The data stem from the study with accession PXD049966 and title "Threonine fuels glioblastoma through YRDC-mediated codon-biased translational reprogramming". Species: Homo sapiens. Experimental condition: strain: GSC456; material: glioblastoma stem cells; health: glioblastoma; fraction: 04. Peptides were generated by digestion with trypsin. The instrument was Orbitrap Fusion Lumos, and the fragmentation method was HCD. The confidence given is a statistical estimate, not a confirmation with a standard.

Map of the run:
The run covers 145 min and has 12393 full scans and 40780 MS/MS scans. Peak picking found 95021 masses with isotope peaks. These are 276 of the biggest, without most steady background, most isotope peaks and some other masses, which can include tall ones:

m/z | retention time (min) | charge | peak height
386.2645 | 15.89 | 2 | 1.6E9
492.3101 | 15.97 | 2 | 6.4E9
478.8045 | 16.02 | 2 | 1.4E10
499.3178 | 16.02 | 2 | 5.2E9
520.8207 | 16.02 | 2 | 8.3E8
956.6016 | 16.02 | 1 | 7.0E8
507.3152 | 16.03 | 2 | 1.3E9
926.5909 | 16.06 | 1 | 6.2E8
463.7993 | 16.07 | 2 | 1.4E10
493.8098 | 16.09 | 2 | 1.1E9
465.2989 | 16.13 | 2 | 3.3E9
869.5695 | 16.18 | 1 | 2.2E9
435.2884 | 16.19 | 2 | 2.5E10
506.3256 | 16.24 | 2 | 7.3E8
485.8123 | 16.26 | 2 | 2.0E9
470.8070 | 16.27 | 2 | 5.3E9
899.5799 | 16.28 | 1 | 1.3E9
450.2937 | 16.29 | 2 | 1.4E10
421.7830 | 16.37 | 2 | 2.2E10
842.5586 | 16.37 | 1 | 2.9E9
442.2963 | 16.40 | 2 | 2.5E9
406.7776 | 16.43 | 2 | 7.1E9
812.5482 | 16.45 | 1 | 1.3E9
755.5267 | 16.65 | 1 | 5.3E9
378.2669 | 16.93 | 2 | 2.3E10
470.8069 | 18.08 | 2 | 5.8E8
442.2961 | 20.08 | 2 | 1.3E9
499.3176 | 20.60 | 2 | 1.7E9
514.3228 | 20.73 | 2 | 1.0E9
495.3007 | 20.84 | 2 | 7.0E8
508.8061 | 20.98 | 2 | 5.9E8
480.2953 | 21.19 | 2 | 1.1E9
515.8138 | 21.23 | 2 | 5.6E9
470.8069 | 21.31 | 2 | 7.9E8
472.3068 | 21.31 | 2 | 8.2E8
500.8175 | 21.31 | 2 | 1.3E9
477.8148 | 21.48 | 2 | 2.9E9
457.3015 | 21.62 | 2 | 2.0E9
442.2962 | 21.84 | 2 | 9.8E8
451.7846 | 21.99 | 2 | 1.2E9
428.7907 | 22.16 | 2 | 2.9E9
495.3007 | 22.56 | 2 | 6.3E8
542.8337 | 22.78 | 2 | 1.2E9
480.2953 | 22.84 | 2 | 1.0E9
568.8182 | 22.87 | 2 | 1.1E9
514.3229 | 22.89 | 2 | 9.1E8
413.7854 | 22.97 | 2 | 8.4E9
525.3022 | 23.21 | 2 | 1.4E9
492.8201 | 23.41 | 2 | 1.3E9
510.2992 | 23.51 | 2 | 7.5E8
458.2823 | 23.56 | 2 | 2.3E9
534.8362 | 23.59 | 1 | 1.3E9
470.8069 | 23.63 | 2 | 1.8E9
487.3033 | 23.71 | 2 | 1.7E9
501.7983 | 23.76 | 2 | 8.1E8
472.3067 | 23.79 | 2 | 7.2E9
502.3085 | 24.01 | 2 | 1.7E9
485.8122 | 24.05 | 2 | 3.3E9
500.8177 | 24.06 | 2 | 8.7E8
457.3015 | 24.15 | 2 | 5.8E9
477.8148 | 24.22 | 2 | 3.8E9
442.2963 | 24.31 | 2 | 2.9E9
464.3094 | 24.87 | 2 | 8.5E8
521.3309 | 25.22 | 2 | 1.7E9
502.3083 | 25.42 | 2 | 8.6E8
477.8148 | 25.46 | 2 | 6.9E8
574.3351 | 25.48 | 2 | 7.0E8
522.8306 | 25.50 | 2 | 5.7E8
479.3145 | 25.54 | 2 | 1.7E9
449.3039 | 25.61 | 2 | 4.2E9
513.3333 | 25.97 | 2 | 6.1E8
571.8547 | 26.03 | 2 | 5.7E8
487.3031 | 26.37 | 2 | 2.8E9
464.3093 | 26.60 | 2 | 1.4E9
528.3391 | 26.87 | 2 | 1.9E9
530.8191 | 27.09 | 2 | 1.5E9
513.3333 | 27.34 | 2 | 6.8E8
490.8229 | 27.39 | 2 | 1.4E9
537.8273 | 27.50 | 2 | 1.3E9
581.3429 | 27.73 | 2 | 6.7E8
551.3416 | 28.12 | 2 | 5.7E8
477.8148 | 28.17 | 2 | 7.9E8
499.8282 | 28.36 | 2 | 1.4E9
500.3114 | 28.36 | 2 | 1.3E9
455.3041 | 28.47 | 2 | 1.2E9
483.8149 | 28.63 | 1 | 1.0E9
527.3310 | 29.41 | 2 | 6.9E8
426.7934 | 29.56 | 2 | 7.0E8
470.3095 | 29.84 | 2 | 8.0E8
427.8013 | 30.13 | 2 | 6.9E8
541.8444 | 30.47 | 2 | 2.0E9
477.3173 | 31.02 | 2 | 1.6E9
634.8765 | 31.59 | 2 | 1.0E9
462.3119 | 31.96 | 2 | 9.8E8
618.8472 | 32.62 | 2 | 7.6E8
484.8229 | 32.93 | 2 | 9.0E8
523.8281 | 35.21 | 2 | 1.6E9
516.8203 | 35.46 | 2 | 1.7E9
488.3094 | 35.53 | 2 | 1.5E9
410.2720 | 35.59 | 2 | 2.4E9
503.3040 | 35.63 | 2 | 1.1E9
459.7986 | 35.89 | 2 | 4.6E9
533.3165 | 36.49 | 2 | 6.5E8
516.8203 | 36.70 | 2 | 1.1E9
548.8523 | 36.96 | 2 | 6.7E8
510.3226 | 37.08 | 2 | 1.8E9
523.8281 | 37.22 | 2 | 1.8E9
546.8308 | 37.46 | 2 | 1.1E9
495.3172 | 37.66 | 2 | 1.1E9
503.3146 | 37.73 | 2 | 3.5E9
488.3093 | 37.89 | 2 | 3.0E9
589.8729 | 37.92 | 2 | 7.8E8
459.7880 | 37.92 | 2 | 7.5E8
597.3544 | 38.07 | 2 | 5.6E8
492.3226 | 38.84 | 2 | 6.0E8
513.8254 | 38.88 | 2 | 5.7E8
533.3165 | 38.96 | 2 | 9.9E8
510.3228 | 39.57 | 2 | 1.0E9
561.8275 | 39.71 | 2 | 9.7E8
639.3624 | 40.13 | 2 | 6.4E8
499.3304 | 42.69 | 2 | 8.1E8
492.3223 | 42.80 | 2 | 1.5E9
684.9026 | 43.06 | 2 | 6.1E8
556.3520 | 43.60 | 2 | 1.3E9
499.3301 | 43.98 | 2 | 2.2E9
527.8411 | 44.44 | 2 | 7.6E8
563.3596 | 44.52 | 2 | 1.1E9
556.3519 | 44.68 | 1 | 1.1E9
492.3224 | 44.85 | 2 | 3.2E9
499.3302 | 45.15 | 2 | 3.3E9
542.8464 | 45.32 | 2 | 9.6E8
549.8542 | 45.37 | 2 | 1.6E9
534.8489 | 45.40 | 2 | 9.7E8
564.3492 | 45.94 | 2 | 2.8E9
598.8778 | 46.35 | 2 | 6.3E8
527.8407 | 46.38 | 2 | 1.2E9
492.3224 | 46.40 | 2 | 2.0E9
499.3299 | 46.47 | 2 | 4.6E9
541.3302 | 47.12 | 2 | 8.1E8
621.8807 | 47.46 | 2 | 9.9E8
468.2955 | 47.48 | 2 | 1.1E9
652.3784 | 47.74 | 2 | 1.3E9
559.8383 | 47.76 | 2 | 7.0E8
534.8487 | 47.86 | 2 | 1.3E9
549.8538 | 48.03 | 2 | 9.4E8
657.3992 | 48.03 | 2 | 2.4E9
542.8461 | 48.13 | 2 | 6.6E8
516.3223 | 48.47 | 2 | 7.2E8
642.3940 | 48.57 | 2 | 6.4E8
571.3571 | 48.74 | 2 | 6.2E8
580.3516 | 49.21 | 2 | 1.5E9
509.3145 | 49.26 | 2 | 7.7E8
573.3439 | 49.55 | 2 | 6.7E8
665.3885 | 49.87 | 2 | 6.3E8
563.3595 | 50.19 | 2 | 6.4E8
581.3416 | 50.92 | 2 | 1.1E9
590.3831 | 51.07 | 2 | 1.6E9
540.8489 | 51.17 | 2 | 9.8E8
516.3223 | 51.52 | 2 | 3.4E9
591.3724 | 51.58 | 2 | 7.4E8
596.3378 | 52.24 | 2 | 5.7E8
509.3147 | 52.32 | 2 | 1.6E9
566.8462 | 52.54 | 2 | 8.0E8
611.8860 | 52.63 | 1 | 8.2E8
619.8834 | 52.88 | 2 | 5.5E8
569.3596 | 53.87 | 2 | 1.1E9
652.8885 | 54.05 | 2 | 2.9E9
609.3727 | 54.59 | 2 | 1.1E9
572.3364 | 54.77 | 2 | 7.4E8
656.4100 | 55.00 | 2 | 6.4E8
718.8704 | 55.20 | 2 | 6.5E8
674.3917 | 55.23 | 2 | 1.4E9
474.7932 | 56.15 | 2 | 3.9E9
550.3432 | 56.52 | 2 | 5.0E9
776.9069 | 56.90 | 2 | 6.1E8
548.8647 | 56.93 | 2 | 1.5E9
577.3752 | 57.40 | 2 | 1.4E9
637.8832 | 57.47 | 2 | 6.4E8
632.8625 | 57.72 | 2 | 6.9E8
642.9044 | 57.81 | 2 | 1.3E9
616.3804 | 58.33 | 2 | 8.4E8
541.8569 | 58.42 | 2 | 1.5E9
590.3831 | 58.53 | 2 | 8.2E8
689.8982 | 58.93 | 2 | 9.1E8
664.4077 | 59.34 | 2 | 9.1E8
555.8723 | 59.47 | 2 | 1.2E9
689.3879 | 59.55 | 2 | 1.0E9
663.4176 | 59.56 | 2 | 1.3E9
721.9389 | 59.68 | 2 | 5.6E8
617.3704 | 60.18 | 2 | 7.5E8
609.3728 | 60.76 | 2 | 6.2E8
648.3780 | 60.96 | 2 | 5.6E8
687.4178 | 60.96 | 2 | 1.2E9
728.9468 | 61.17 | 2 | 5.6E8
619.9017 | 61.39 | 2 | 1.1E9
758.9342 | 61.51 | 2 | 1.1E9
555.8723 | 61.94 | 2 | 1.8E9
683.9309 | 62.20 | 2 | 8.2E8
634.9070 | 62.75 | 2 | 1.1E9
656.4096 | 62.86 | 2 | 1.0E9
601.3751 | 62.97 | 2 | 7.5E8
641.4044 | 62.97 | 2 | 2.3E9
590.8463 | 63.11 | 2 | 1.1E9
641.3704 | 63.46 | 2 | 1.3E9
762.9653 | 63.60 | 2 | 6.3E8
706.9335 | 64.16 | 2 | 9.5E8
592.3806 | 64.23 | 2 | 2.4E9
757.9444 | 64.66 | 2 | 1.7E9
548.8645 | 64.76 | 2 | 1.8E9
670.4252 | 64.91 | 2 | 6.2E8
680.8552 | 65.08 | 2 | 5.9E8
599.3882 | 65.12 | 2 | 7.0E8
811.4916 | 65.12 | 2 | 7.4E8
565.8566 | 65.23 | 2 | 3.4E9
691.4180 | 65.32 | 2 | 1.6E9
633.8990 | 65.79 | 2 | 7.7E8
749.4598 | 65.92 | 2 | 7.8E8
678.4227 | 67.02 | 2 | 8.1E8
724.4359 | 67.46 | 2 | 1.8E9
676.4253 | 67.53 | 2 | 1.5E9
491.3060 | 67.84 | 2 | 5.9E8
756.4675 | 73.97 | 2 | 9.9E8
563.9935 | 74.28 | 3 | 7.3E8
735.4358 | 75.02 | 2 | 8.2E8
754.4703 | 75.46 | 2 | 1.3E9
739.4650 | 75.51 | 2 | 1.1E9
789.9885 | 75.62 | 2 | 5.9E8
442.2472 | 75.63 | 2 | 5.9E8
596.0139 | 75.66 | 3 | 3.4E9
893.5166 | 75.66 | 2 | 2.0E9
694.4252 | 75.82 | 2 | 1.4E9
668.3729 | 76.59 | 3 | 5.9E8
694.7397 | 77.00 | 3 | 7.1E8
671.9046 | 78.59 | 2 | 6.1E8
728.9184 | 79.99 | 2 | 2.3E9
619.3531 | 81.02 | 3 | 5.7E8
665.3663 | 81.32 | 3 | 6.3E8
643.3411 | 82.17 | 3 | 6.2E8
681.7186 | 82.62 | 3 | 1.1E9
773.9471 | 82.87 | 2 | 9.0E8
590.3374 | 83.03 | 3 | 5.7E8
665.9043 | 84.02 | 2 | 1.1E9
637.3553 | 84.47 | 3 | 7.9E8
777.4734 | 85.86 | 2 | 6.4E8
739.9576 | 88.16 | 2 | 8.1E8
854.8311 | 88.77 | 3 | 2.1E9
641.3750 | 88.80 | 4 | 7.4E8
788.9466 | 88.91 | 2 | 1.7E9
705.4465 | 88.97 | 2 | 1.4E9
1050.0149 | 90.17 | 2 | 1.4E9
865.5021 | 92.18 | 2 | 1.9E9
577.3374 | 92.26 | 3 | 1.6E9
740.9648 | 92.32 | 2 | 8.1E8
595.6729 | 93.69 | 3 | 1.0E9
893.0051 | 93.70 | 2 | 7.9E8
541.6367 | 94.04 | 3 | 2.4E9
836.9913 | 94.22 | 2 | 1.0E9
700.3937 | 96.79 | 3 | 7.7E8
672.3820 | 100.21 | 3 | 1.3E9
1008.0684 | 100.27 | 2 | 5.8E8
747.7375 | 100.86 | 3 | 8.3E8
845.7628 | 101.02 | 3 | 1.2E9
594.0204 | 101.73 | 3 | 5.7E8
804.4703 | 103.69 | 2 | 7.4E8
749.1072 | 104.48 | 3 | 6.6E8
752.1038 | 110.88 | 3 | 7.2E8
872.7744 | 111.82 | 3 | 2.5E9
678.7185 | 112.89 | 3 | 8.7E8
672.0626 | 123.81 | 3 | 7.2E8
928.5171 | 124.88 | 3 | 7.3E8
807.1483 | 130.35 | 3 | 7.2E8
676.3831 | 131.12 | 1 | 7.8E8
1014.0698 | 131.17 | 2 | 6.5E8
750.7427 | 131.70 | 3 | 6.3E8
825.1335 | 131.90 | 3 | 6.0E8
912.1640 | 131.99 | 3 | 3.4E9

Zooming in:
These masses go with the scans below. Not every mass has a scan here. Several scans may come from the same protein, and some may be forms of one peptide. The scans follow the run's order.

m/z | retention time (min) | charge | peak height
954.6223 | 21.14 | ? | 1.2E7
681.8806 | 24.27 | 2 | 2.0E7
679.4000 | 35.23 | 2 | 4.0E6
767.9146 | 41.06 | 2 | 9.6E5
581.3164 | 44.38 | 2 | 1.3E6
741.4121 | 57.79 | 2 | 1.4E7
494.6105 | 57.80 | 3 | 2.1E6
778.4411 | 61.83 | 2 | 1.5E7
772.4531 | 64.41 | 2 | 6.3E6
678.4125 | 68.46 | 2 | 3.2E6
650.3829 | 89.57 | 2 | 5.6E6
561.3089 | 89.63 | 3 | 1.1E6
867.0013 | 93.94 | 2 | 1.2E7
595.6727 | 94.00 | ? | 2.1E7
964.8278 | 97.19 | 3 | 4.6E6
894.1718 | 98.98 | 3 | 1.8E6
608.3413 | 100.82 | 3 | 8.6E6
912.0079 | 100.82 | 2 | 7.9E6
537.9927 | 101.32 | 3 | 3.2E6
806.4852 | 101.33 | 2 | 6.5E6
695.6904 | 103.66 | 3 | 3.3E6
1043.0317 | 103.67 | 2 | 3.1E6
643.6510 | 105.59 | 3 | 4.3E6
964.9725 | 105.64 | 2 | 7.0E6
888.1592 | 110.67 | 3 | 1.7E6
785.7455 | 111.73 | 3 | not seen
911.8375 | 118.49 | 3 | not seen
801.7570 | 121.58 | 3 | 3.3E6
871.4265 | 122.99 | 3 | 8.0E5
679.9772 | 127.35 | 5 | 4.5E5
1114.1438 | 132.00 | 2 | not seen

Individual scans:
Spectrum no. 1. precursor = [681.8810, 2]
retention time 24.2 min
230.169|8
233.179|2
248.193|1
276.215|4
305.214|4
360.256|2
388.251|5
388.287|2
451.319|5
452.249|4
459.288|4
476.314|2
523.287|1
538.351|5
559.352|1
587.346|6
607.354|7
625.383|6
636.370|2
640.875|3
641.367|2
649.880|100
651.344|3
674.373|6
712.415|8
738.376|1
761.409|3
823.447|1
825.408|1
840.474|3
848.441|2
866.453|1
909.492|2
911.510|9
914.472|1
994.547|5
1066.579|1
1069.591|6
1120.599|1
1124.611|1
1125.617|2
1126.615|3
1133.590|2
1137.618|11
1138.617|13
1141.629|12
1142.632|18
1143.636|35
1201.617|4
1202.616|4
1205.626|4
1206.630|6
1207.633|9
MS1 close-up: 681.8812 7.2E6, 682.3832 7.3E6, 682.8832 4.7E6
Best match: [TMTpro]-M[Oxidation]AQSSSK[TMTpro] (90%)
From: Cullin-1 (CUL1, Q13616)
Peak annotations:
- y1, 451.319
- y2, 538.351
- y3, 625.383
- y4, 712.415
- y5, 840.474
- y6, 911.510
- b1, 452.249
- b2, 523.287
- b3, 651.344
- b4, 738.376
- b5, 825.408
- y5-NH3, 823.447
- b2-CH4SO, 459.288
- b3-CH4SO, 587.346
- b4-CH4SO, 674.373
- b5-CH4SO, 761.409
- b6-CH4SO, 848.441
- precursor-CH4SO^2, 649.880
- cleaved tag, 305.214

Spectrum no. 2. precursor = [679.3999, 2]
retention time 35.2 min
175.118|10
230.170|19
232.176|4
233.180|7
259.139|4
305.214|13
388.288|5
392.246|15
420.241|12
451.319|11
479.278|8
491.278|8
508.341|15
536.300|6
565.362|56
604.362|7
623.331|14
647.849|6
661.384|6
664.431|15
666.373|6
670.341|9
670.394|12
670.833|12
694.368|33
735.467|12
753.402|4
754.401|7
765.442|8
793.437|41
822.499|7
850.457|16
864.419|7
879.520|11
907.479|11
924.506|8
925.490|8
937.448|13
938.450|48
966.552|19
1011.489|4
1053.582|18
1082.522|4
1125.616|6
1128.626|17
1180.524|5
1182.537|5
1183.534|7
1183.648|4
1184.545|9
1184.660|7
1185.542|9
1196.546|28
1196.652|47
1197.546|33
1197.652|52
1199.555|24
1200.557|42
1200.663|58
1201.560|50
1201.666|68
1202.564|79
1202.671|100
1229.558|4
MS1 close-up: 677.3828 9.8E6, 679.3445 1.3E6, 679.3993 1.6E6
Best match: [TMTpro]-SSGSAVGGK[TMTpro] (99%)
From: MAP/microtubule affinity-regulating kinase 3 (MARK3, P27448)
Peak annotations:
- y1, 451.319
- y2, 508.341
- y3, 565.362
- y4, 664.431
- y5, 735.467
- y6, 822.499
- y7, 879.520
- y8, 966.552
- b1, 392.246
- b2, 479.278
- b3, 536.300
- b4, 623.331
- b5, 694.368
- b6, 793.437
- b7, 850.457
- b8, 907.479
- a5, 666.373
- a6, 765.442
- precursor-H2O^2, 670.394
- cleaved tag, 305.214

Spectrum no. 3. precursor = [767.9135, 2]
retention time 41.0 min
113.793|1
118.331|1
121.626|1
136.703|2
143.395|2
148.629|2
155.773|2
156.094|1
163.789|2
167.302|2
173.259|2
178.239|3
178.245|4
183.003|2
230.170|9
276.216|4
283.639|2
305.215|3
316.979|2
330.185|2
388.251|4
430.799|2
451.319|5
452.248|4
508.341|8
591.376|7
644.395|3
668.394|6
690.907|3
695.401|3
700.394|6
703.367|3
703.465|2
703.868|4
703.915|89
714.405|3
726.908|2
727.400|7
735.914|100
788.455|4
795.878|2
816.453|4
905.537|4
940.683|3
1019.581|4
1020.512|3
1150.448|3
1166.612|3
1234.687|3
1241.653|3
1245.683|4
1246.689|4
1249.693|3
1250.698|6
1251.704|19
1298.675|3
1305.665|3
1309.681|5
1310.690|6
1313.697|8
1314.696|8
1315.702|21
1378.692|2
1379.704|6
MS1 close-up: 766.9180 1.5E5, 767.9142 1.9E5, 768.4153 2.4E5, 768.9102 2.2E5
Best match: unassigned

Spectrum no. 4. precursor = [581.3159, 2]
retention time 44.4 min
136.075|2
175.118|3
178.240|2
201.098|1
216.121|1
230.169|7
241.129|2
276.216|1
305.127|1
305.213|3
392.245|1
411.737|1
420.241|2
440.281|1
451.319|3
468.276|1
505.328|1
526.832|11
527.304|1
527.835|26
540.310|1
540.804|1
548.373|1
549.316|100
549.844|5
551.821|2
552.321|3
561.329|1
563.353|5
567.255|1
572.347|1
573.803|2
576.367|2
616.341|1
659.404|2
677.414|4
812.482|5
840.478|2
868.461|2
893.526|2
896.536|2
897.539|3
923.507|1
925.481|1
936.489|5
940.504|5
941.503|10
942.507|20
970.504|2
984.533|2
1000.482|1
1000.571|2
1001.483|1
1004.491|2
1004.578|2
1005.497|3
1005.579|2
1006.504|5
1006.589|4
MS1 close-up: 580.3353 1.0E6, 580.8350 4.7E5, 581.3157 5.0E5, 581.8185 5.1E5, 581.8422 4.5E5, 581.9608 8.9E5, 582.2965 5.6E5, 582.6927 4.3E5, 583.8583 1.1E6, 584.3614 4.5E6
Best match: [TMTpro]-SLATYM[Oxidation]R (90%)
From: DNA replication complex GINS protein PSF1 (GINS1, Q14691)
Peak annotations:
- y1, 175.118
- b1, 392.245
- b2, 505.328
- b3, 576.367
- b4, 677.414
- b5, 840.478
- y2-NH3, 305.127
- b4-H2O, 659.404
- b6-CH4SO, 923.507
- a3, 548.373
- a5, 812.482
- precursor-CH4SO^2, 549.316
- immonium Y, 136.075
- cleaved tag, 305.213

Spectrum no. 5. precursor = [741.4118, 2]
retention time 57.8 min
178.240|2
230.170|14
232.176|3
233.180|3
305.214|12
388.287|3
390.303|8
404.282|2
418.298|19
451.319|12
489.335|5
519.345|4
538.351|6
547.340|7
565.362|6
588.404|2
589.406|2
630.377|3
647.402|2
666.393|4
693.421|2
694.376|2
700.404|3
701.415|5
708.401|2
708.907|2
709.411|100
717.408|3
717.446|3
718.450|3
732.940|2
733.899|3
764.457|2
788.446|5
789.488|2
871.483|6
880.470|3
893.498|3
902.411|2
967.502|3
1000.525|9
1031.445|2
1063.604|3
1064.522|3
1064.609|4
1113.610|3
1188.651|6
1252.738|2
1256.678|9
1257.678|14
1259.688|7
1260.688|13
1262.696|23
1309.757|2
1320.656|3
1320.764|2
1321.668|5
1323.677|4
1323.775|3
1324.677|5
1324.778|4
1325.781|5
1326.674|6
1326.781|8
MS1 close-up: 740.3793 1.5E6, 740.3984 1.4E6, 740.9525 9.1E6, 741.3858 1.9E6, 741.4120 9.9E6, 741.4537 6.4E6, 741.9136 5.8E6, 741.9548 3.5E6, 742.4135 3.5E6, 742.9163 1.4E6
Best match: [TMTpro]-LEM[Oxidation]SYSK[TMTpro] (99%)
From: UDP-N-acetylglucosamine--dolichyl-phosphate N-acetylglucosaminephosphotransferase (DPAGT1, Q9H3H5)
Peak annotations:
- y1, 451.319
- y2, 538.351
- y3, 701.415
- y4, 788.446
- y6, 1064.522
- b1, 418.298
- b2, 547.340
- b3, 694.376
- y5-CH4SO, 871.483
- y6-CH4SO, 1000.525
- b3-CH4SO, 630.377
- b4-CH4SO, 717.408
- b5-CH4SO, 880.470
- b6-CH4SO, 967.502
- a1, 390.303
- a2, 519.345
- precursor-CH4SO^2, 709.411
- cleaved tag, 305.214

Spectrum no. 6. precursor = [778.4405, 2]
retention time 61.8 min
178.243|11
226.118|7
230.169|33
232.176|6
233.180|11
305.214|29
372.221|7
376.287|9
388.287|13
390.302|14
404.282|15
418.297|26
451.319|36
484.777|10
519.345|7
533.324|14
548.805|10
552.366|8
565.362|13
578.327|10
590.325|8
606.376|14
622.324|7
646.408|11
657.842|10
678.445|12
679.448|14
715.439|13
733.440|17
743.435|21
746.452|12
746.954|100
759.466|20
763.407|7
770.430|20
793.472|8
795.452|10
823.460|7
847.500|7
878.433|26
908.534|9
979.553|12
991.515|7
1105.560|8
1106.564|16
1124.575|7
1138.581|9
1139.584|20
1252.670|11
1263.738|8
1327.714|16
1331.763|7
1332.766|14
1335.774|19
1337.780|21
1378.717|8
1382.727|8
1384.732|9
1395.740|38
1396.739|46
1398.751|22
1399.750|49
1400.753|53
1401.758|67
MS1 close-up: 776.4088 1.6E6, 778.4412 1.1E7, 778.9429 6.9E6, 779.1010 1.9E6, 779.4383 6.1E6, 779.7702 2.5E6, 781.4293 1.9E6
Best match: [TMTpro]-LC[Carbamidomethyl]GQDLNK[TMTpro] (99%)
From: UDP-N-acetylglucosamine--dolichyl-phosphate N-acetylglucosaminephosphotransferase (DPAGT1, Q9H3H5)
Peak annotations:
- y1, 451.319
- y2, 565.362
- y3, 678.445
- y4, 793.472
- y7, 1138.581
- b1, 418.297
- b2, 578.327
- b4, 763.407
- b5, 878.433
- b6, 991.515
- b7, 1105.560
- a1, 390.302
- cleaved tag, 305.214
Likely co-fragmented peptide: [TMTpro]-TLSHPQQM[Oxidation]ALLDQTK[TMTpro] [z=3] - b2 519.345, y2 552.366, b3 606.376, b4 743.435, y4 795.452, y5 908.534

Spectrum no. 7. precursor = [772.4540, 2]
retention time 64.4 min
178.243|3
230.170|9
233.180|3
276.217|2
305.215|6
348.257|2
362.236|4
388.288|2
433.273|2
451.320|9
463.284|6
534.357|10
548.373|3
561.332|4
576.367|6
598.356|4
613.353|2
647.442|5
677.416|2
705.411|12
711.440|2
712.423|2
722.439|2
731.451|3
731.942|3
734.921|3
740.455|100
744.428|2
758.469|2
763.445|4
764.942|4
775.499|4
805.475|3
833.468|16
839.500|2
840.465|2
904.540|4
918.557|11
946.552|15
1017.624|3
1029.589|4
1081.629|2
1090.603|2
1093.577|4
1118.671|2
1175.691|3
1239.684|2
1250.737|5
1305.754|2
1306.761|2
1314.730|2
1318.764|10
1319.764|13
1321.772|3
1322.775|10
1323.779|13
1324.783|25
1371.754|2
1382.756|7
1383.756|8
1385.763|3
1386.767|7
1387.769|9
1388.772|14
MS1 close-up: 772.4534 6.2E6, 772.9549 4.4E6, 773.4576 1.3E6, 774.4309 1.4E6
Best match: [TMTpro]-GTLEQIM[Oxidation]K[TMTpro] (99%)
From: MAP/microtubule affinity-regulating kinase 3 (MARK3, P27448) (or a close relative)
Peak annotations:
- y1, 451.320
- y2, 598.356
- y3, 711.440
- y4, 839.500
- y6, 1081.629
- b1, 362.236
- b2, 463.284
- b3, 576.367
- b4, 705.411
- b5, 833.468
- b6, 946.552
- y2-CH4SO, 534.357
- y3-CH4SO, 647.442
- y4-CH4SO, 775.499
- y5-CH4SO, 904.540
- y6-CH4SO, 1017.624
- y7-CH4SO, 1118.671
- b7-CH4SO, 1029.589
- a3, 548.373
- a4, 677.416
- a5, 805.475
- a6, 918.557
- precursor-CH4SO^2, 740.455
- precursor-H2O^2, 763.445
- cleaved tag, 305.215

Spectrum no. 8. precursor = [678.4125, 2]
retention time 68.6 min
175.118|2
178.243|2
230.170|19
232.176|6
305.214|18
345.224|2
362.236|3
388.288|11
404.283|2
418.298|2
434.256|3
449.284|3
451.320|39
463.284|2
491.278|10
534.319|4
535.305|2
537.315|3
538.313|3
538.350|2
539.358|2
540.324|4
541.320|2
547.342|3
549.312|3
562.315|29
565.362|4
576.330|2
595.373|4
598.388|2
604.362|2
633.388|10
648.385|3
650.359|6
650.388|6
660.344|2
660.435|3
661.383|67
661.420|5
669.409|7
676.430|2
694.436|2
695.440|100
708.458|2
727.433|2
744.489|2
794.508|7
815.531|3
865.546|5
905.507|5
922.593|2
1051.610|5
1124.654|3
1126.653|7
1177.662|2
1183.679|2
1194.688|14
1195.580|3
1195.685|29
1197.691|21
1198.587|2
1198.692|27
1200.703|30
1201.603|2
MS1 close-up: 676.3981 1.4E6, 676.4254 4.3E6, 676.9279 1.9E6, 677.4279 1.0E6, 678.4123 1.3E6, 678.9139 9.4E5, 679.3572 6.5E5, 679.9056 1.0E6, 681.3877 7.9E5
Best match: [TMTpro]-GEAVPFK[TMTpro] (99%)
From: Plasma membrane calcium-transporting ATPase 4 (ATP2B4, P23634)
Peak annotations:
- y1, 451.320
- y2, 598.388
- y3, 695.440
- y4, 794.508
- y5, 865.546
- b1, 362.236
- b2, 491.278
- b3, 562.315
- b4, 661.383
- b6, 905.507
- a2, 463.284
- a3, 534.319
- a4, 633.388
- precursor-H2O^2, 669.409
- cleaved tag, 305.214

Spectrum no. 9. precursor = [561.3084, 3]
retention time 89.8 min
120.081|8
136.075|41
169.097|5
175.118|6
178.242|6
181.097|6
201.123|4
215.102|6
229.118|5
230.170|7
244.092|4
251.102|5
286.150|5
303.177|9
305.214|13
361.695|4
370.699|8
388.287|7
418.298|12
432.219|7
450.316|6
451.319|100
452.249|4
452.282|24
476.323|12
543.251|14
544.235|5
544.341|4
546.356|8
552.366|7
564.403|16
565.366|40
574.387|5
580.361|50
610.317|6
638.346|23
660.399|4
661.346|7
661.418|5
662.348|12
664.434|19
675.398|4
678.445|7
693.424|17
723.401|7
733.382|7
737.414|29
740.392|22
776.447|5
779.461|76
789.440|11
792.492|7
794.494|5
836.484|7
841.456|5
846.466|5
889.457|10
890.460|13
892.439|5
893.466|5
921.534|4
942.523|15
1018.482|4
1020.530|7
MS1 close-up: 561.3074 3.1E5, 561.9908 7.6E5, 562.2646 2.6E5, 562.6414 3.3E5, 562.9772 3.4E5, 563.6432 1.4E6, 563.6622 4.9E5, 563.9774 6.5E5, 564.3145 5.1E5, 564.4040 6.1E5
Best match: [TMTpro]-FIVDYC[Carbamidomethyl]EK[TMTpro] (99%)
From: KIF-binding protein (KIFBP, Q96EK5)
Peak annotations:
- y1, 451.319
- y2, 580.361
- y3, 740.392
- y3^2, 370.699
- y5, 1018.482
- b1, 452.282
- b2, 565.366
- b3, 664.434
- b4, 779.461
- b5, 942.523
- y3-H2O^2, 361.695
- precursor^2, 841.456
- internal VD, 215.102
- immonium F, 120.081
- immonium Y, 136.075
- cleaved tag, 305.214

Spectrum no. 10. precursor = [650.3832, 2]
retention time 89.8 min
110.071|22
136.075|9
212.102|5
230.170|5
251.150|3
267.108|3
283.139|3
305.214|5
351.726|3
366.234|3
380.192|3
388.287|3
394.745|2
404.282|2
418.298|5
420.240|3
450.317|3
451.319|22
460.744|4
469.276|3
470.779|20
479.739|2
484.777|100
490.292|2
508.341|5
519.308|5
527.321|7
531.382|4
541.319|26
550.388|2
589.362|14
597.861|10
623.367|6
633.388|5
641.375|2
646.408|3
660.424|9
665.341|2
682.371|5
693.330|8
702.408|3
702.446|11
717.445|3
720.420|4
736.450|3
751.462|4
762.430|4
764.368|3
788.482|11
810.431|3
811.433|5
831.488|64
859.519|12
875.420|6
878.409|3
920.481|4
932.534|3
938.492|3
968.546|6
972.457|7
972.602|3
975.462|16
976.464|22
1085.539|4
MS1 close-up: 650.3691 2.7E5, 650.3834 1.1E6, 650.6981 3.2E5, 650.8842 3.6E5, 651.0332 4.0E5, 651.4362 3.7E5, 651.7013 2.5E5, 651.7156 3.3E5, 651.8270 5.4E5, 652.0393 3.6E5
Best match: [TMTpro]-QGVLEHILS (95%)
From: DNA replication complex GINS protein PSF1 (GINS1, Q14691)
Peak annotations:
- y4, 469.276
- b2, 490.292
- b3, 589.362
- b4, 702.446
- b5, 831.488
- b6, 968.546
- b6^2, 484.777
- b7^2, 541.319
- b8^2, 597.861
- precursor-H2O^2, 641.375
- internal HI, 251.150
- internal EH, 267.108
- internal LEH, 380.192
- immonium H, 110.071
- cleaved tag, 305.214

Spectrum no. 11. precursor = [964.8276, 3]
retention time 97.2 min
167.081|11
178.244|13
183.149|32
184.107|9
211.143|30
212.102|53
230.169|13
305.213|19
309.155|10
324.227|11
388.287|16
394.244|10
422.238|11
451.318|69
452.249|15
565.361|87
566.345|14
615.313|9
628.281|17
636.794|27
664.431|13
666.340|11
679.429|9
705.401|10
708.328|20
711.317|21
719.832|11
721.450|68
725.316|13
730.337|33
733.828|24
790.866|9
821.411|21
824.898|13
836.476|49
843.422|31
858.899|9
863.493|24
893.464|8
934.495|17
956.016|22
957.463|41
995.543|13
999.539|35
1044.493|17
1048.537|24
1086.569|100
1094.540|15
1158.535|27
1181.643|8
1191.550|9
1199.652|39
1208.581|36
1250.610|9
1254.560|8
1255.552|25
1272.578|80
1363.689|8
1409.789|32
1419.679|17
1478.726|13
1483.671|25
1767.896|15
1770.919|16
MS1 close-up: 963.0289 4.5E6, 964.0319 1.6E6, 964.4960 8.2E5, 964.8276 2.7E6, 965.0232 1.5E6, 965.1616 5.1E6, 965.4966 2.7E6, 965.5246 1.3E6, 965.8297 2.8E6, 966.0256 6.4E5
Best match: [TMTpro]-M[Oxidation]YDLNSNNPNPIISYDGVNK[TMTpro] (99%)
From: Target of rapamycin complex subunit LST8 (MLST8, Q9BVC4)
Peak annotations:
- y1, 451.318
- y2, 565.361
- y3, 664.431
- y4, 721.450
- y5, 836.476
- y6, 999.539
- y7, 1086.569
- y8, 1199.652
- y10, 1409.789
- y10^2, 705.401
- b1, 452.249
- b2, 615.313
- b3, 730.337
- b4, 843.422
- b5, 957.463
- b6, 1044.493
- b7, 1158.535
- b8, 1272.578
- b10, 1483.671
- y8-H2O, 1181.643
- b3-CH4SO, 666.340
- b5-CH4SO, 893.464
- b7-CH4SO, 1094.540
- b8-CH4SO, 1208.581
- b8-H2O, 1254.560
- b8-NH3, 1255.552
- b10-CH4SO, 1419.679
- internal PI-CO, 183.149
- internal NP-CO, 184.107
- internal PI, 211.143
- internal NP, 212.102
- internal PNP, 309.155
- internal PII, 324.227
- internal PNPI, 422.238
- cleaved tag, 305.213

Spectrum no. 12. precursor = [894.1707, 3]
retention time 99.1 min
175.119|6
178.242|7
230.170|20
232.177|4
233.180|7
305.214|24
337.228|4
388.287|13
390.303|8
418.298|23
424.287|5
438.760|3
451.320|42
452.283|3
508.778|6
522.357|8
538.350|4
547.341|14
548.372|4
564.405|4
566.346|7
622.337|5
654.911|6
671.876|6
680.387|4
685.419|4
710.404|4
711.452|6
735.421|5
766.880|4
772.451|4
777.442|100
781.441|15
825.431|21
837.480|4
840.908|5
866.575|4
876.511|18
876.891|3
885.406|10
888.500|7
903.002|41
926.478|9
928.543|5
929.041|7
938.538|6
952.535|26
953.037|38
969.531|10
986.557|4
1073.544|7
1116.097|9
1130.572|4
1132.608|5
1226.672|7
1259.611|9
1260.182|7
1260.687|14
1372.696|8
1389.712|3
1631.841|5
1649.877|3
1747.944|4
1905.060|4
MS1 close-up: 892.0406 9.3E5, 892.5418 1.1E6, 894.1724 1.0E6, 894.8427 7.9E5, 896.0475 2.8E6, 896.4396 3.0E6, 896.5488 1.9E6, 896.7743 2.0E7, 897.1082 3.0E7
Best match: [TMTpro]-IEYDTFGELK[TMTpro]VPNDK[TMTpro] (99%)
From: Fumarate hydratase, mitochondrial (FH, P07954)
Peak annotations:
- y1, 451.320
- y2, 566.346
- y3, 680.387
- y4, 777.442
- y5, 876.511
- y5^2, 438.760
- y6^2, 654.911
- y7^2, 711.452
- y11^2, 928.543
- b1, 418.298
- b2, 547.341
- b3, 710.404
- b4, 825.431
- b5, 926.478
- b6, 1073.544
- b7, 1130.572
- b8, 1259.611
- b9, 1372.696
- b10^2, 903.002
- b11^2, 952.535
- a1, 390.303
- precursor-NH3^3, 888.500
- cleaved tag, 305.214
- y11^2 M+1, 929.041
- b11^2 M+1, 953.037

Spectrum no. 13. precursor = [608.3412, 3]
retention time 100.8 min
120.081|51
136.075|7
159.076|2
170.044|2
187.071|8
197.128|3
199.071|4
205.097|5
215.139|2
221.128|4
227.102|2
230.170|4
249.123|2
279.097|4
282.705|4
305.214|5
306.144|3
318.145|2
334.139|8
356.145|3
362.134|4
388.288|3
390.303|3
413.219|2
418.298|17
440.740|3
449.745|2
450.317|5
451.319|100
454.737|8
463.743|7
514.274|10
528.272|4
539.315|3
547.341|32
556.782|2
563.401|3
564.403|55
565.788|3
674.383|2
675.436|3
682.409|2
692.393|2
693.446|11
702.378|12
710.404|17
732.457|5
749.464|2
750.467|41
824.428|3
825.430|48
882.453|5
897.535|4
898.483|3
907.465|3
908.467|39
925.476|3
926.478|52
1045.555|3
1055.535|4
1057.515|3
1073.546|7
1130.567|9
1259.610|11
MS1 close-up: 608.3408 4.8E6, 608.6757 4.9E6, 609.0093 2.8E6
Against scan 12, the neutral mass is about 857.49 Da lighter. Shared peaks include scan 12's b2, b3, b4, b5, b6, b7, b8 and y1. Moved by the same mass, divided by the ion's charge: scan 12's y7^2 to 282.705 (y2^2 here).
Best match: [TMTpro]-IEYDTFGELK[TMTpro] (99%)
From: Fumarate hydratase, mitochondrial (FH, P07954)
Peak annotations:
- y1, 451.319
- y2, 564.403
- y2^2, 282.705
- y3, 693.446
- y4, 750.467
- y5, 897.535
- b1, 418.298
- b2, 547.341
- b3, 710.404
- b4, 825.430
- b5, 926.478
- b6, 1073.546
- b7, 1130.567
- b8, 1259.610
- y3-H2O, 675.436
- y4-H2O, 732.457
- b3-H2O, 692.393
- b5-H2O, 908.467
- b6-H2O, 1055.535
- a1, 390.303
- a3, 682.409
- a5, 898.483
- a6, 1045.555
- internal GE-CO, 159.076
- internal GE, 187.071
- internal FG, 205.097
- internal TF-CO, 221.128
- internal TF, 249.123
- internal YD, 279.097
- internal TFG, 306.144
- internal FGE, 334.139
- immonium F, 120.081
- immonium Y, 136.075
- cleaved tag, 305.214

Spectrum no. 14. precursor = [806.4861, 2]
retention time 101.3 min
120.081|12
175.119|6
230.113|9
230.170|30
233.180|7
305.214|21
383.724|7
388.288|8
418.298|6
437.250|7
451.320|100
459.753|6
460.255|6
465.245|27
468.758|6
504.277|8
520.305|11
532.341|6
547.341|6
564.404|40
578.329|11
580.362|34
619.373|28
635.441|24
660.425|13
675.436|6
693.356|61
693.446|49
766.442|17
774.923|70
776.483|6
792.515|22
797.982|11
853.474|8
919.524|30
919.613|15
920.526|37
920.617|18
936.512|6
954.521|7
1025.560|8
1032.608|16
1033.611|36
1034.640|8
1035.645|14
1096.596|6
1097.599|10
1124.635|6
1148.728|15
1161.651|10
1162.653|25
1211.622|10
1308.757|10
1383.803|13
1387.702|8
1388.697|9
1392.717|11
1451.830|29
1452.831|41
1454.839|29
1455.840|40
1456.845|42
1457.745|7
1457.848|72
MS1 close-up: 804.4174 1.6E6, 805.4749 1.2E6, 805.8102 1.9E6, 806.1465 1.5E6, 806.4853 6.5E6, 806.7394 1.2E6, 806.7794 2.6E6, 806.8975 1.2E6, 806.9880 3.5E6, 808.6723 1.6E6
Best match: [TMTpro]-C[Carbamidomethyl]IDILIEK[TMTpro] (99%)
From: Cullin-1 (CUL1, Q13616)
Peak annotations:
- y1, 451.320
- y2, 580.362
- y3, 693.446
- y5, 919.613
- y6, 1034.640
- b1, 465.245
- b2, 578.329
- b3, 693.356
- b5, 919.524
- b6, 1032.608
- b7, 1161.651
- y3-H2O, 675.436
- a1, 437.250
- cleaved tag, 305.214
Likely co-fragmented peptide: [TMTpro]-SQVFSTAADGQTQVEIK[TMTpro] [z=3] - b2 520.305, y2 564.404, b3 619.373, b4 766.442, y4 792.515, b5 853.474, b6 954.521, b7 1025.560, b8 1096.596, b9 1211.622

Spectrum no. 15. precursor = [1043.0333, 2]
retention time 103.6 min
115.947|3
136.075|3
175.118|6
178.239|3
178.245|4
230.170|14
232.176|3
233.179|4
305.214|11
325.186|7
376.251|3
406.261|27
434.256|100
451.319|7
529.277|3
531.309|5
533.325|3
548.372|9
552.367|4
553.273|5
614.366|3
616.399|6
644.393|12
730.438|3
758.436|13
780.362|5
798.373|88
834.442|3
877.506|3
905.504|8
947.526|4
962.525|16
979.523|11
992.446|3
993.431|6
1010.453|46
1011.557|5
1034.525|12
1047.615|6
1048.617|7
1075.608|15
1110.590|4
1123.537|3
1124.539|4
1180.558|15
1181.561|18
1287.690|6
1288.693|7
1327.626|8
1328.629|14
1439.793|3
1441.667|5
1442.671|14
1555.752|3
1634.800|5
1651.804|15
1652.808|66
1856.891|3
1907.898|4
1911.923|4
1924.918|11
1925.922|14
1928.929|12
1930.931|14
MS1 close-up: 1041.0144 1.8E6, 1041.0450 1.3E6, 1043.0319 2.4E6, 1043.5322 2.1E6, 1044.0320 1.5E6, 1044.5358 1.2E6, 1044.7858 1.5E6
Best match: [TMTpro]-EPLNFGIPDGSTGFSSR (99%)
From: Receptor-binding cancer antigen expressed on SiSo cells (EBAG9, O00559)
Peak annotations:
- y1, 175.118
- y5, 553.273
- y8, 798.373
- y10, 1010.453
- y11, 1123.537
- y12, 1180.558
- y13, 1327.626
- y14, 1441.667
- y16, 1651.804
- b1, 434.256
- b2, 531.309
- b3, 644.393
- b4, 758.436
- b5, 905.504
- b6, 962.525
- b7, 1075.608
- b9, 1287.690
- y8-H2O, 780.362
- y10-H2O, 992.446
- y10-NH3, 993.431
- a1, 406.261
- a3, 616.399
- a4, 730.438
- a5, 877.506
- a7, 1047.615
- precursor-NH3^2, 1034.525
- internal PLN, 325.186
- internal PLNFG, 529.277
- cleaved tag, 305.214
- a7 M+1, 1048.617
- y11 M+1, 1124.539
- y12 M+1, 1181.561
- b9 M+1, 1288.693

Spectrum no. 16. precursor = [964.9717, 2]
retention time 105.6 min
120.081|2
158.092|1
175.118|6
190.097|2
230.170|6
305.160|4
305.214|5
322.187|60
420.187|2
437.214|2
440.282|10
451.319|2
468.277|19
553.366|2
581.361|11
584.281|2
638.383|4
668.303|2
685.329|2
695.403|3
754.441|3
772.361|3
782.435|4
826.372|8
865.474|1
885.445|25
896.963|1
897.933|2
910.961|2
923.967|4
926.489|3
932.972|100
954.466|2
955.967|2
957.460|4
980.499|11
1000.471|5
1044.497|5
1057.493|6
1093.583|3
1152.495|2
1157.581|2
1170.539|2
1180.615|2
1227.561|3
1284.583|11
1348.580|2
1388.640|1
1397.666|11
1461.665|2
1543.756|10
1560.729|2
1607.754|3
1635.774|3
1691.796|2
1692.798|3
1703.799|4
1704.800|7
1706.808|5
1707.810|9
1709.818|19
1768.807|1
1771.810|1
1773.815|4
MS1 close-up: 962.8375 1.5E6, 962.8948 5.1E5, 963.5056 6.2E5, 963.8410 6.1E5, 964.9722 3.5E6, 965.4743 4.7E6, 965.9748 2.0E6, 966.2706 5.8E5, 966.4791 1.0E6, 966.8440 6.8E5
Best match: [TMTpro]-YLGGSM[Oxidation]DLSTFDFR (99%)
From: Methyl-CpG-binding domain protein 3 (MBD3, O95983)
Peak annotations:
- y1, 175.118
- y2, 322.187
- y3, 437.214
- y4, 584.281
- y5, 685.329
- y6, 772.361
- y7, 885.445
- y8, 1000.471
- y12, 1348.580
- y13, 1461.665
- b1, 468.277
- b2, 581.361
- b3, 638.383
- b4, 695.403
- b5, 782.435
- b7, 1044.497
- b8, 1157.581
- b12, 1607.754
- y1-NH3, 158.092
- y2-NH3, 305.160
- y3-NH3, 420.187
- y5-NH3, 668.303
- y10-CH4SO, 1170.539
- y11-CH4SO, 1227.561
- y12-CH4SO, 1284.583
- y13-CH4SO, 1397.666
- b6-CH4SO, 865.474
- b7-CH4SO, 980.499
- b8-CH4SO, 1093.583
- b9-CH4SO, 1180.615
- b12-CH4SO, 1543.756
- a1, 440.282
- a2, 553.366
- a5, 754.441
- precursor-CH4SO^2, 932.972
- precursor-H2O^2, 955.967
- immonium F, 120.081
- cleaved tag, 305.214

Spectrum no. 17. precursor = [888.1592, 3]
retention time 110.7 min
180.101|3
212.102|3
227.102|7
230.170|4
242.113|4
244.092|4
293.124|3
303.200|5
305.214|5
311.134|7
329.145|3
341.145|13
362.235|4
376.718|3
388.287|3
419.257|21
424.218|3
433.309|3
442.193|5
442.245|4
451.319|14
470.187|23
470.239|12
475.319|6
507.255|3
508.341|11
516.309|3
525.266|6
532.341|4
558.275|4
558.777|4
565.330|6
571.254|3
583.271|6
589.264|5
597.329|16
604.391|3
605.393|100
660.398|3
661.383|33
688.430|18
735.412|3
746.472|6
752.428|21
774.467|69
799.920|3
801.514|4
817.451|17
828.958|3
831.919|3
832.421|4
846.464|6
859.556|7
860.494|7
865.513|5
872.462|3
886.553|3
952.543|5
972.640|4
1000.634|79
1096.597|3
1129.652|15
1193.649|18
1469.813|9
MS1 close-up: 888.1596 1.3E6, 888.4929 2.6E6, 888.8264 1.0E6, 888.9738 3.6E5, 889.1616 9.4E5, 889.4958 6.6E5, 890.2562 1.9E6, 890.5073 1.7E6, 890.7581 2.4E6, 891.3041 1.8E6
Best match: [TMTpro]-GLGELILPENEPGSSIM[Oxidation]PGK[TMTpro] (99%)
From: Fumarate hydratase, mitochondrial (FH, P07954)
Peak annotations:
- y1, 451.319
- y2, 508.341
- y3, 605.393
- y3^2, 303.200
- y4, 752.428
- y4^2, 376.718
- y5, 865.513
- y6, 952.543
- y8, 1096.597
- y9, 1193.649
- y9^2, 597.329
- y13^2, 831.919
- b1, 362.235
- b2, 475.319
- b3, 532.341
- b4, 661.383
- b5, 774.467
- b7, 1000.634
- b11, 1469.813
- y1-H2O, 433.309
- y4-CH4SO, 688.430
- y5-CH4SO, 801.514
- y9-CH4SO, 1129.652
- y9-CH4SO^2, 565.330
- y13-CH4SO^2, 799.920
- a5, 746.472
- a7, 972.640
- internal PE, 227.102
- internal PGS, 242.113
- internal EN, 244.092
- internal PGSS, 329.145
- internal PEN, 341.145
- internal PENE, 470.187
- internal PGSSIM[Oxidation], 589.264
- cleaved tag, 305.214
- y13^2 M+1, 832.421

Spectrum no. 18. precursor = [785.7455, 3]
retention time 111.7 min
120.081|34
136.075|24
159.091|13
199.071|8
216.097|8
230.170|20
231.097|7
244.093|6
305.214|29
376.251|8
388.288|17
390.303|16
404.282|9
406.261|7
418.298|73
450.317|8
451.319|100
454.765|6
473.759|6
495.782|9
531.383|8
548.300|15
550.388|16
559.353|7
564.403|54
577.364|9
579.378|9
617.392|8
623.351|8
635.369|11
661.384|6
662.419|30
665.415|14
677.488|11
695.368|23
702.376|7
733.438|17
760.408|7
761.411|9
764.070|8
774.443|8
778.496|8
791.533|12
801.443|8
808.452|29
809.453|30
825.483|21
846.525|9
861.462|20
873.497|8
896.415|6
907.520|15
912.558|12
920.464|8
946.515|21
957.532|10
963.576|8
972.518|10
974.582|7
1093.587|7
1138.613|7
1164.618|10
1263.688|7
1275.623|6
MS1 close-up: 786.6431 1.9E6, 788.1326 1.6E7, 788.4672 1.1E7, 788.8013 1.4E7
Best match: [TMTpro]-IPFYM[Oxidation]STDC[Carbamidomethyl]ENLLK[TMTpro] (99%)
From: MAP/microtubule affinity-regulating kinase 3 (MARK3, P27448) (or a close relative)
Peak annotations:
- y1, 451.319
- y2, 564.403
- y3, 677.488
- y4, 791.533
- b1, 418.298
- b3, 662.419
- b4, 825.483
- b5, 972.518
- b8, 1275.623
- a1, 390.303
- internal EN-CO, 216.097
- internal EN, 244.093
- immonium F, 120.081
- immonium Y, 136.075
- cleaved tag, 305.214

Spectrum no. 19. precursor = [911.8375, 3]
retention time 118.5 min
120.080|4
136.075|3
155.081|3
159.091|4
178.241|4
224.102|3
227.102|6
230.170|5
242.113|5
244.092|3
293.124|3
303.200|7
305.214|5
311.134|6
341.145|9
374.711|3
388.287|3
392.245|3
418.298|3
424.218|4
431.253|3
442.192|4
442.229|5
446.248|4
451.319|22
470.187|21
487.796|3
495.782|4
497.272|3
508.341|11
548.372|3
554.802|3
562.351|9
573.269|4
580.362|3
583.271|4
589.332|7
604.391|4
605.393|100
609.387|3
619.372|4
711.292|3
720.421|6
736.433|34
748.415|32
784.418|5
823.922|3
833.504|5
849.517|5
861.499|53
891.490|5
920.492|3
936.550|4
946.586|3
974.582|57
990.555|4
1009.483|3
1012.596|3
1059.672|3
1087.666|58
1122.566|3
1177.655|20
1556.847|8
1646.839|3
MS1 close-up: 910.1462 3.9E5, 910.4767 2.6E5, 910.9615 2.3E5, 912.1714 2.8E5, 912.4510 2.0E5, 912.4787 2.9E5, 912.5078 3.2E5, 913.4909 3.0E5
Compared with scan 17, the neutral mass is about 71.03 Da heavier. The peaks in common include that scan's y1, y2, y3 and y3^2. Moved by the same mass: scan 17's y5 to 936.550 (y6 here).
Best match: [TMTpro]-SGLGELILPENEPGSSIMPGK[TMTpro] (99%)
From: Fumarate hydratase, mitochondrial (FH, P07954)
Peak annotations:
- y1, 451.319
- y2, 508.341
- y3, 605.393
- y3^2, 303.200
- y4, 736.433
- y5, 849.517
- y6, 936.550
- y9, 1177.655
- y9^2, 589.332
- y13, 1646.839
- y13^2, 823.922
- b1, 392.245
- b3, 562.351
- b4, 619.372
- b5, 748.415
- b6, 861.499
- b7, 974.582
- b8, 1087.666
- b12, 1556.847
- b2-H2O, 431.253
- a5, 720.421
- a6, 833.504
- a7, 946.586
- a8, 1059.672
- internal PG, 155.081
- internal PGS-H2O, 224.102
- internal PE, 227.102
- internal PGS, 242.113
- internal EN, 244.092
- internal PEN, 341.145
- internal PGSSI, 442.229
- internal PENE, 470.187
- internal PGSSIM, 573.269
- cleaved tag, 305.214

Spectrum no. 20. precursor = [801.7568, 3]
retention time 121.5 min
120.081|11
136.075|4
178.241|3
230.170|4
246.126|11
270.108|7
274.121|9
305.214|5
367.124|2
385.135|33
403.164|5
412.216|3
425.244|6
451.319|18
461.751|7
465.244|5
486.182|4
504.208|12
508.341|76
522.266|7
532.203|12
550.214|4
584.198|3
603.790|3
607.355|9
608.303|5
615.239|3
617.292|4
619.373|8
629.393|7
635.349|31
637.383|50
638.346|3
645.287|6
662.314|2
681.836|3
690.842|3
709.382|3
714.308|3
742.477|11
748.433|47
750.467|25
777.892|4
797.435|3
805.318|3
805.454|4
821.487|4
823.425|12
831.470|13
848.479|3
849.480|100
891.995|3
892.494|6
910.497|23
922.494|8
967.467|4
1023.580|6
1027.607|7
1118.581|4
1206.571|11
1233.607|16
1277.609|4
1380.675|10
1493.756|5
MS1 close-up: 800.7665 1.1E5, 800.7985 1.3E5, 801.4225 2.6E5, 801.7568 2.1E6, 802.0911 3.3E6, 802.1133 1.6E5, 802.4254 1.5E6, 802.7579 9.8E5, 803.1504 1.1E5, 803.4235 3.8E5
Best match: [TMTpro]-C[Carbamidomethyl]GILTPGDDFLC[Carbamidomethyl]LEGK[TMTpro] (99%)
From: Plasma membrane calcium-transporting ATPase 4 (ATP2B4, P23634)
Peak annotations:
- y1, 451.319
- y2, 508.341
- y3, 637.383
- y4, 750.467
- y5, 910.497
- y6, 1023.580
- y11^2, 777.892
- b1, 465.244
- b2, 522.266
- b3, 635.349
- b4, 748.433
- b5, 849.480
- b8, 1118.581
- b9, 1233.607
- b10, 1380.675
- b11, 1493.756
- y3-H2O, 619.373
- y5-H2O, 892.494
- b5-H2O, 831.470
- a3, 607.355
- a5, 821.487
- internal LC[Carbamidomethyl]-CO, 246.126
- internal PGD, 270.108
- internal LC[Carbamidomethyl], 274.121
- internal PGDD, 385.135
- internal C[Carbamidomethyl]LE, 403.164
- internal PGDDF, 532.203
- internal PGDDFL, 645.287
- immonium F, 120.081
- cleaved tag, 305.214

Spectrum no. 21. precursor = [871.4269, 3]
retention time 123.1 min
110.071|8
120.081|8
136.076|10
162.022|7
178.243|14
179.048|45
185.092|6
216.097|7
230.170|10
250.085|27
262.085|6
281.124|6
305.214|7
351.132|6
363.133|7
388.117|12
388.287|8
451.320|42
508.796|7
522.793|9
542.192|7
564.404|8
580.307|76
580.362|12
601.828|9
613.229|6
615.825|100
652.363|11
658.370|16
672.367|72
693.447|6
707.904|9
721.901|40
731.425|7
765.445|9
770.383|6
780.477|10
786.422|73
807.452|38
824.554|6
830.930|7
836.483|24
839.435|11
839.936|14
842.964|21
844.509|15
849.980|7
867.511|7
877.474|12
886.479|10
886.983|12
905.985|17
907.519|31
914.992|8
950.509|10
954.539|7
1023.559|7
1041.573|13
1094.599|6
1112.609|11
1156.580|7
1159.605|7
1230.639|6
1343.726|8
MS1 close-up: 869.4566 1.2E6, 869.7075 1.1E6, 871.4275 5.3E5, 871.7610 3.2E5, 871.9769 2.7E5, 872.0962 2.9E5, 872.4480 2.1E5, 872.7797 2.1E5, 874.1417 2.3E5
Best match: [TMTpro]-FEALAAHDALVELSGAM[Oxidation]NTTAC[Carbamidomethyl] (99%)
From: Fumarate hydratase, mitochondrial (FH, P07954)
Peak annotations:
- y1, 179.048
- y2, 250.085
- y3, 351.132
- b3, 652.363
- b4, 765.445
- b5, 836.483
- b6, 907.519
- b7^2, 522.793
- b8, 1159.605
- b8^2, 580.307
- b9, 1230.639
- b9^2, 615.825
- b10, 1343.726
- b10^2, 672.367
- b11^2, 721.901
- b12^2, 786.422
- b13^2, 842.964
- b14^2, 886.479
- b15^2, 914.992
- b16^2, 950.509
- b14-H2O^2, 877.474
- b15-H2O^2, 905.985
- internal NT, 216.097
- internal M[Oxidation]N, 262.085
- internal M[Oxidation]NT, 363.133
- immonium H, 110.071
- immonium F, 120.081
- cleaved tag, 305.214
- b14^2 M+1, 886.983

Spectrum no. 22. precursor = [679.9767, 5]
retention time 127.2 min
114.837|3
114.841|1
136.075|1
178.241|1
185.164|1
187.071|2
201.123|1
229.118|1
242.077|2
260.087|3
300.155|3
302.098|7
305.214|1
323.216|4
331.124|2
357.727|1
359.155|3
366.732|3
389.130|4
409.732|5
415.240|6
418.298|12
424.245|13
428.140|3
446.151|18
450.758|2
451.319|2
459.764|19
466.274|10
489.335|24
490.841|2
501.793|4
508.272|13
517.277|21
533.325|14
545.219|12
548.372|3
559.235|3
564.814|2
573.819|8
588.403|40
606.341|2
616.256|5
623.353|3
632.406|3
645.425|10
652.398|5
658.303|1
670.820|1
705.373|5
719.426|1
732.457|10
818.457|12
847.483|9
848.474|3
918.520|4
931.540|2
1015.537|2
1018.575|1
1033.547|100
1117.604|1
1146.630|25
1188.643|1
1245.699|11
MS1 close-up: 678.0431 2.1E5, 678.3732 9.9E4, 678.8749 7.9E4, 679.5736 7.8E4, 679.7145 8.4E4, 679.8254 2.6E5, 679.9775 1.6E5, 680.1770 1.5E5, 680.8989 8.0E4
Best match: [TMTpro]-ETAIELGYLTAEQFDEW[Oxidation]VK[TMTpro]PK[TMTpro] (35%)
From: Fumarate hydratase, mitochondrial (FH, P07954), if the peptide is right
Peak annotations:
- y1, 451.319
- y2, 548.372
- y3^2, 490.841
- b3, 606.341
- b4, 719.426
- b5, 848.474
- b7, 1018.575
- immonium Y, 136.075
- cleaved tag, 305.214

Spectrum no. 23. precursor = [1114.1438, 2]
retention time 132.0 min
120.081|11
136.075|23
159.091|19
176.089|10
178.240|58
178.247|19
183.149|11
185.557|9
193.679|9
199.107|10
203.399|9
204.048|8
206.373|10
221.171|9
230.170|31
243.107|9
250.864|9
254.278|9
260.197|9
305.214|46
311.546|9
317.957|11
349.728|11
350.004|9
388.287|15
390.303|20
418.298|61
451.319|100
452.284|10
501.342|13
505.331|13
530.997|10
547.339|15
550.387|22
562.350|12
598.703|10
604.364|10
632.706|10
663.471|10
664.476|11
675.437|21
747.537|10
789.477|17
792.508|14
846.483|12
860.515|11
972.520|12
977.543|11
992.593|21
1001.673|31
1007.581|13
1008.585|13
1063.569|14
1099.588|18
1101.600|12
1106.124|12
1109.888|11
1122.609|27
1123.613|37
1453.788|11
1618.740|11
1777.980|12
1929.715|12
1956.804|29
Best match: [TMTpro]-LSGLNAFDIAEELVK[TMTpro] (99%)
From: Methyl-CpG-binding domain protein 3 (MBD3, O95983)
Peak annotations:
- y1, 451.319
- y2, 550.387
- y3, 663.471
- y4, 792.508
- y6, 992.593
- b1, 418.298
- b2, 505.331
- b3, 562.350
- b4, 675.437
- b5, 789.477
- b6, 860.515
- b7, 1007.581
- b8, 1122.609
- a1, 390.303
- immonium F, 120.081
- cleaved tag, 305.214
- b7 M+1, 1008.585
- b8 M+1, 1123.613

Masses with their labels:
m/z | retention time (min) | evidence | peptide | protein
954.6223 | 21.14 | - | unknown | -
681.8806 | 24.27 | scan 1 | [TMTpro]-M[Oxidation]AQSSSK[TMTpro] | CUL1
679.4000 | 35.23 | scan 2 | [TMTpro]-SSGSAVGGK[TMTpro] | MARK3
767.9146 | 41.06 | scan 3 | unknown | -
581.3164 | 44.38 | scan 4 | [TMTpro]-SLATYM[Oxidation]R | GINS1
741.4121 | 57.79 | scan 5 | [TMTpro]-LEM[Oxidation]SYSK[TMTpro] | DPAGT1
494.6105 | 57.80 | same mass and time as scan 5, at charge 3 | [TMTpro]-LEM[Oxidation]SYSK[TMTpro] | DPAGT1
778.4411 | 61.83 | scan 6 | [TMTpro]-LC[Carbamidomethyl]GQDLNK[TMTpro] | DPAGT1
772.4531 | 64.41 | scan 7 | [TMTpro]-GTLEQIM[Oxidation]K[TMTpro] | MARK3 (or a close relative)
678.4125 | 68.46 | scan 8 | [TMTpro]-GEAVPFK[TMTpro] | ATP2B4
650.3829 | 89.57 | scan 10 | [TMTpro]-QGVLEHILS | GINS1
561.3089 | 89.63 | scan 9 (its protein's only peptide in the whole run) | [TMTpro]-FIVDYC[Carbamidomethyl]EK[TMTpro] | KIFBP (rests on one peptide)
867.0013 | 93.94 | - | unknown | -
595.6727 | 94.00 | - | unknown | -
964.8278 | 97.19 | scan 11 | [TMTpro]-M[Oxidation]YDLNSNNPNPIISYDGVNK[TMTpro] | MLST8
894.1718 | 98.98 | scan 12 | [TMTpro]-IEYDTFGELK[TMTpro]VPNDK[TMTpro] | FH
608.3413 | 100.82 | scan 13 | [TMTpro]-IEYDTFGELK[TMTpro] | FH
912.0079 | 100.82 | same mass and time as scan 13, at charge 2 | [TMTpro]-IEYDTFGELK[TMTpro] | FH
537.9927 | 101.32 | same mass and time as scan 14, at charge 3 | [TMTpro]-C[Carbamidomethyl]IDILIEK[TMTpro] | CUL1
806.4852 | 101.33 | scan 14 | [TMTpro]-C[Carbamidomethyl]IDILIEK[TMTpro] | CUL1
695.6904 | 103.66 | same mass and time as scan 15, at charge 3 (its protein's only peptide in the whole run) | [TMTpro]-EPLNFGIPDGSTGFSSR | EBAG9 (rests on one peptide)
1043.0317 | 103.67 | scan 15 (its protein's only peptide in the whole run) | [TMTpro]-EPLNFGIPDGSTGFSSR | EBAG9 (rests on one peptide)
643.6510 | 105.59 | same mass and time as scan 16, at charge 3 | [TMTpro]-YLGGSM[Oxidation]DLSTFDFR | MBD3
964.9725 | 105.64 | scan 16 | [TMTpro]-YLGGSM[Oxidation]DLSTFDFR | MBD3
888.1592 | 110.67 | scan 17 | [TMTpro]-GLGELILPENEPGSSIM[Oxidation]PGK[TMTpro] | FH
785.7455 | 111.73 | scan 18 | [TMTpro]-IPFYM[Oxidation]STDC[Carbamidomethyl]ENLLK[TMTpro] | MARK3 (or a close relative)
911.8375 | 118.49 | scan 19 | [TMTpro]-SGLGELILPENEPGSSIMPGK[TMTpro] | FH
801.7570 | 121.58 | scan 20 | [TMTpro]-C[Carbamidomethyl]GILTPGDDFLC[Carbamidomethyl]LEGK[TMTpro] | ATP2B4
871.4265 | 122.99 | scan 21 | [TMTpro]-FEALAAHDALVELSGAM[Oxidation]NTTAC[Carbamidomethyl] | FH
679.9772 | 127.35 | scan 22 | [TMTpro]-ETAIELGYLTAEQFDEW[Oxidation]VK[TMTpro]PK[TMTpro] (only a guess) | FH, if the peptide is right
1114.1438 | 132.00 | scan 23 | [TMTpro]-LSGLNAFDIAEELVK[TMTpro] | MBD3

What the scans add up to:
- Scans 1 and 14: 2 peptides of Cullin-1 (CUL1, Q13616). These scans cover residues 411-417 and 752-759 of its 776 residues.
- Scans 2, 7 and 18: 3 peptides of MAP/microtubule affinity-regulating kinase 3 (MARK3, P27448). These scans cover residues 272-285, 296-303 and 455-463 of its 753 residues. 2 of the peptides could also come from a close relative.
- Scans 4 and 10: 2 peptides of DNA replication complex GINS protein PSF1 (GINS1, Q14691). These scans cover residues 120-126 and 188-196 of its 196 residues.
- Scans 5 and 6: 2 peptides of UDP-N-acetylglucosamine--dolichyl-phosphate N-acetylglucosaminephosphotransferase (DPAGT1, Q9H3H5). These scans cover residues 41-48 and 314-320 of its 408 residues.
- Scans 8 and 20: 2 peptides of Plasma membrane calcium-transporting ATPase 4 (ATP2B4, P23634). These scans cover residues 609-615 and 710-725 of its 1241 residues.
- Scans 12, 13, 17, 19 and 21: 5 peptides of Fumarate hydratase, mitochondrial (FH, P07954). These scans cover residues 52-66, 312-333 and 351-371 of its 510 residues. Scan 22 may belong here too.
- Scans 16 and 23: 2 peptides of Methyl-CpG-binding domain protein 3 (MBD3, O95983). These scans cover residues 52-65 and 143-157 of its 291 residues.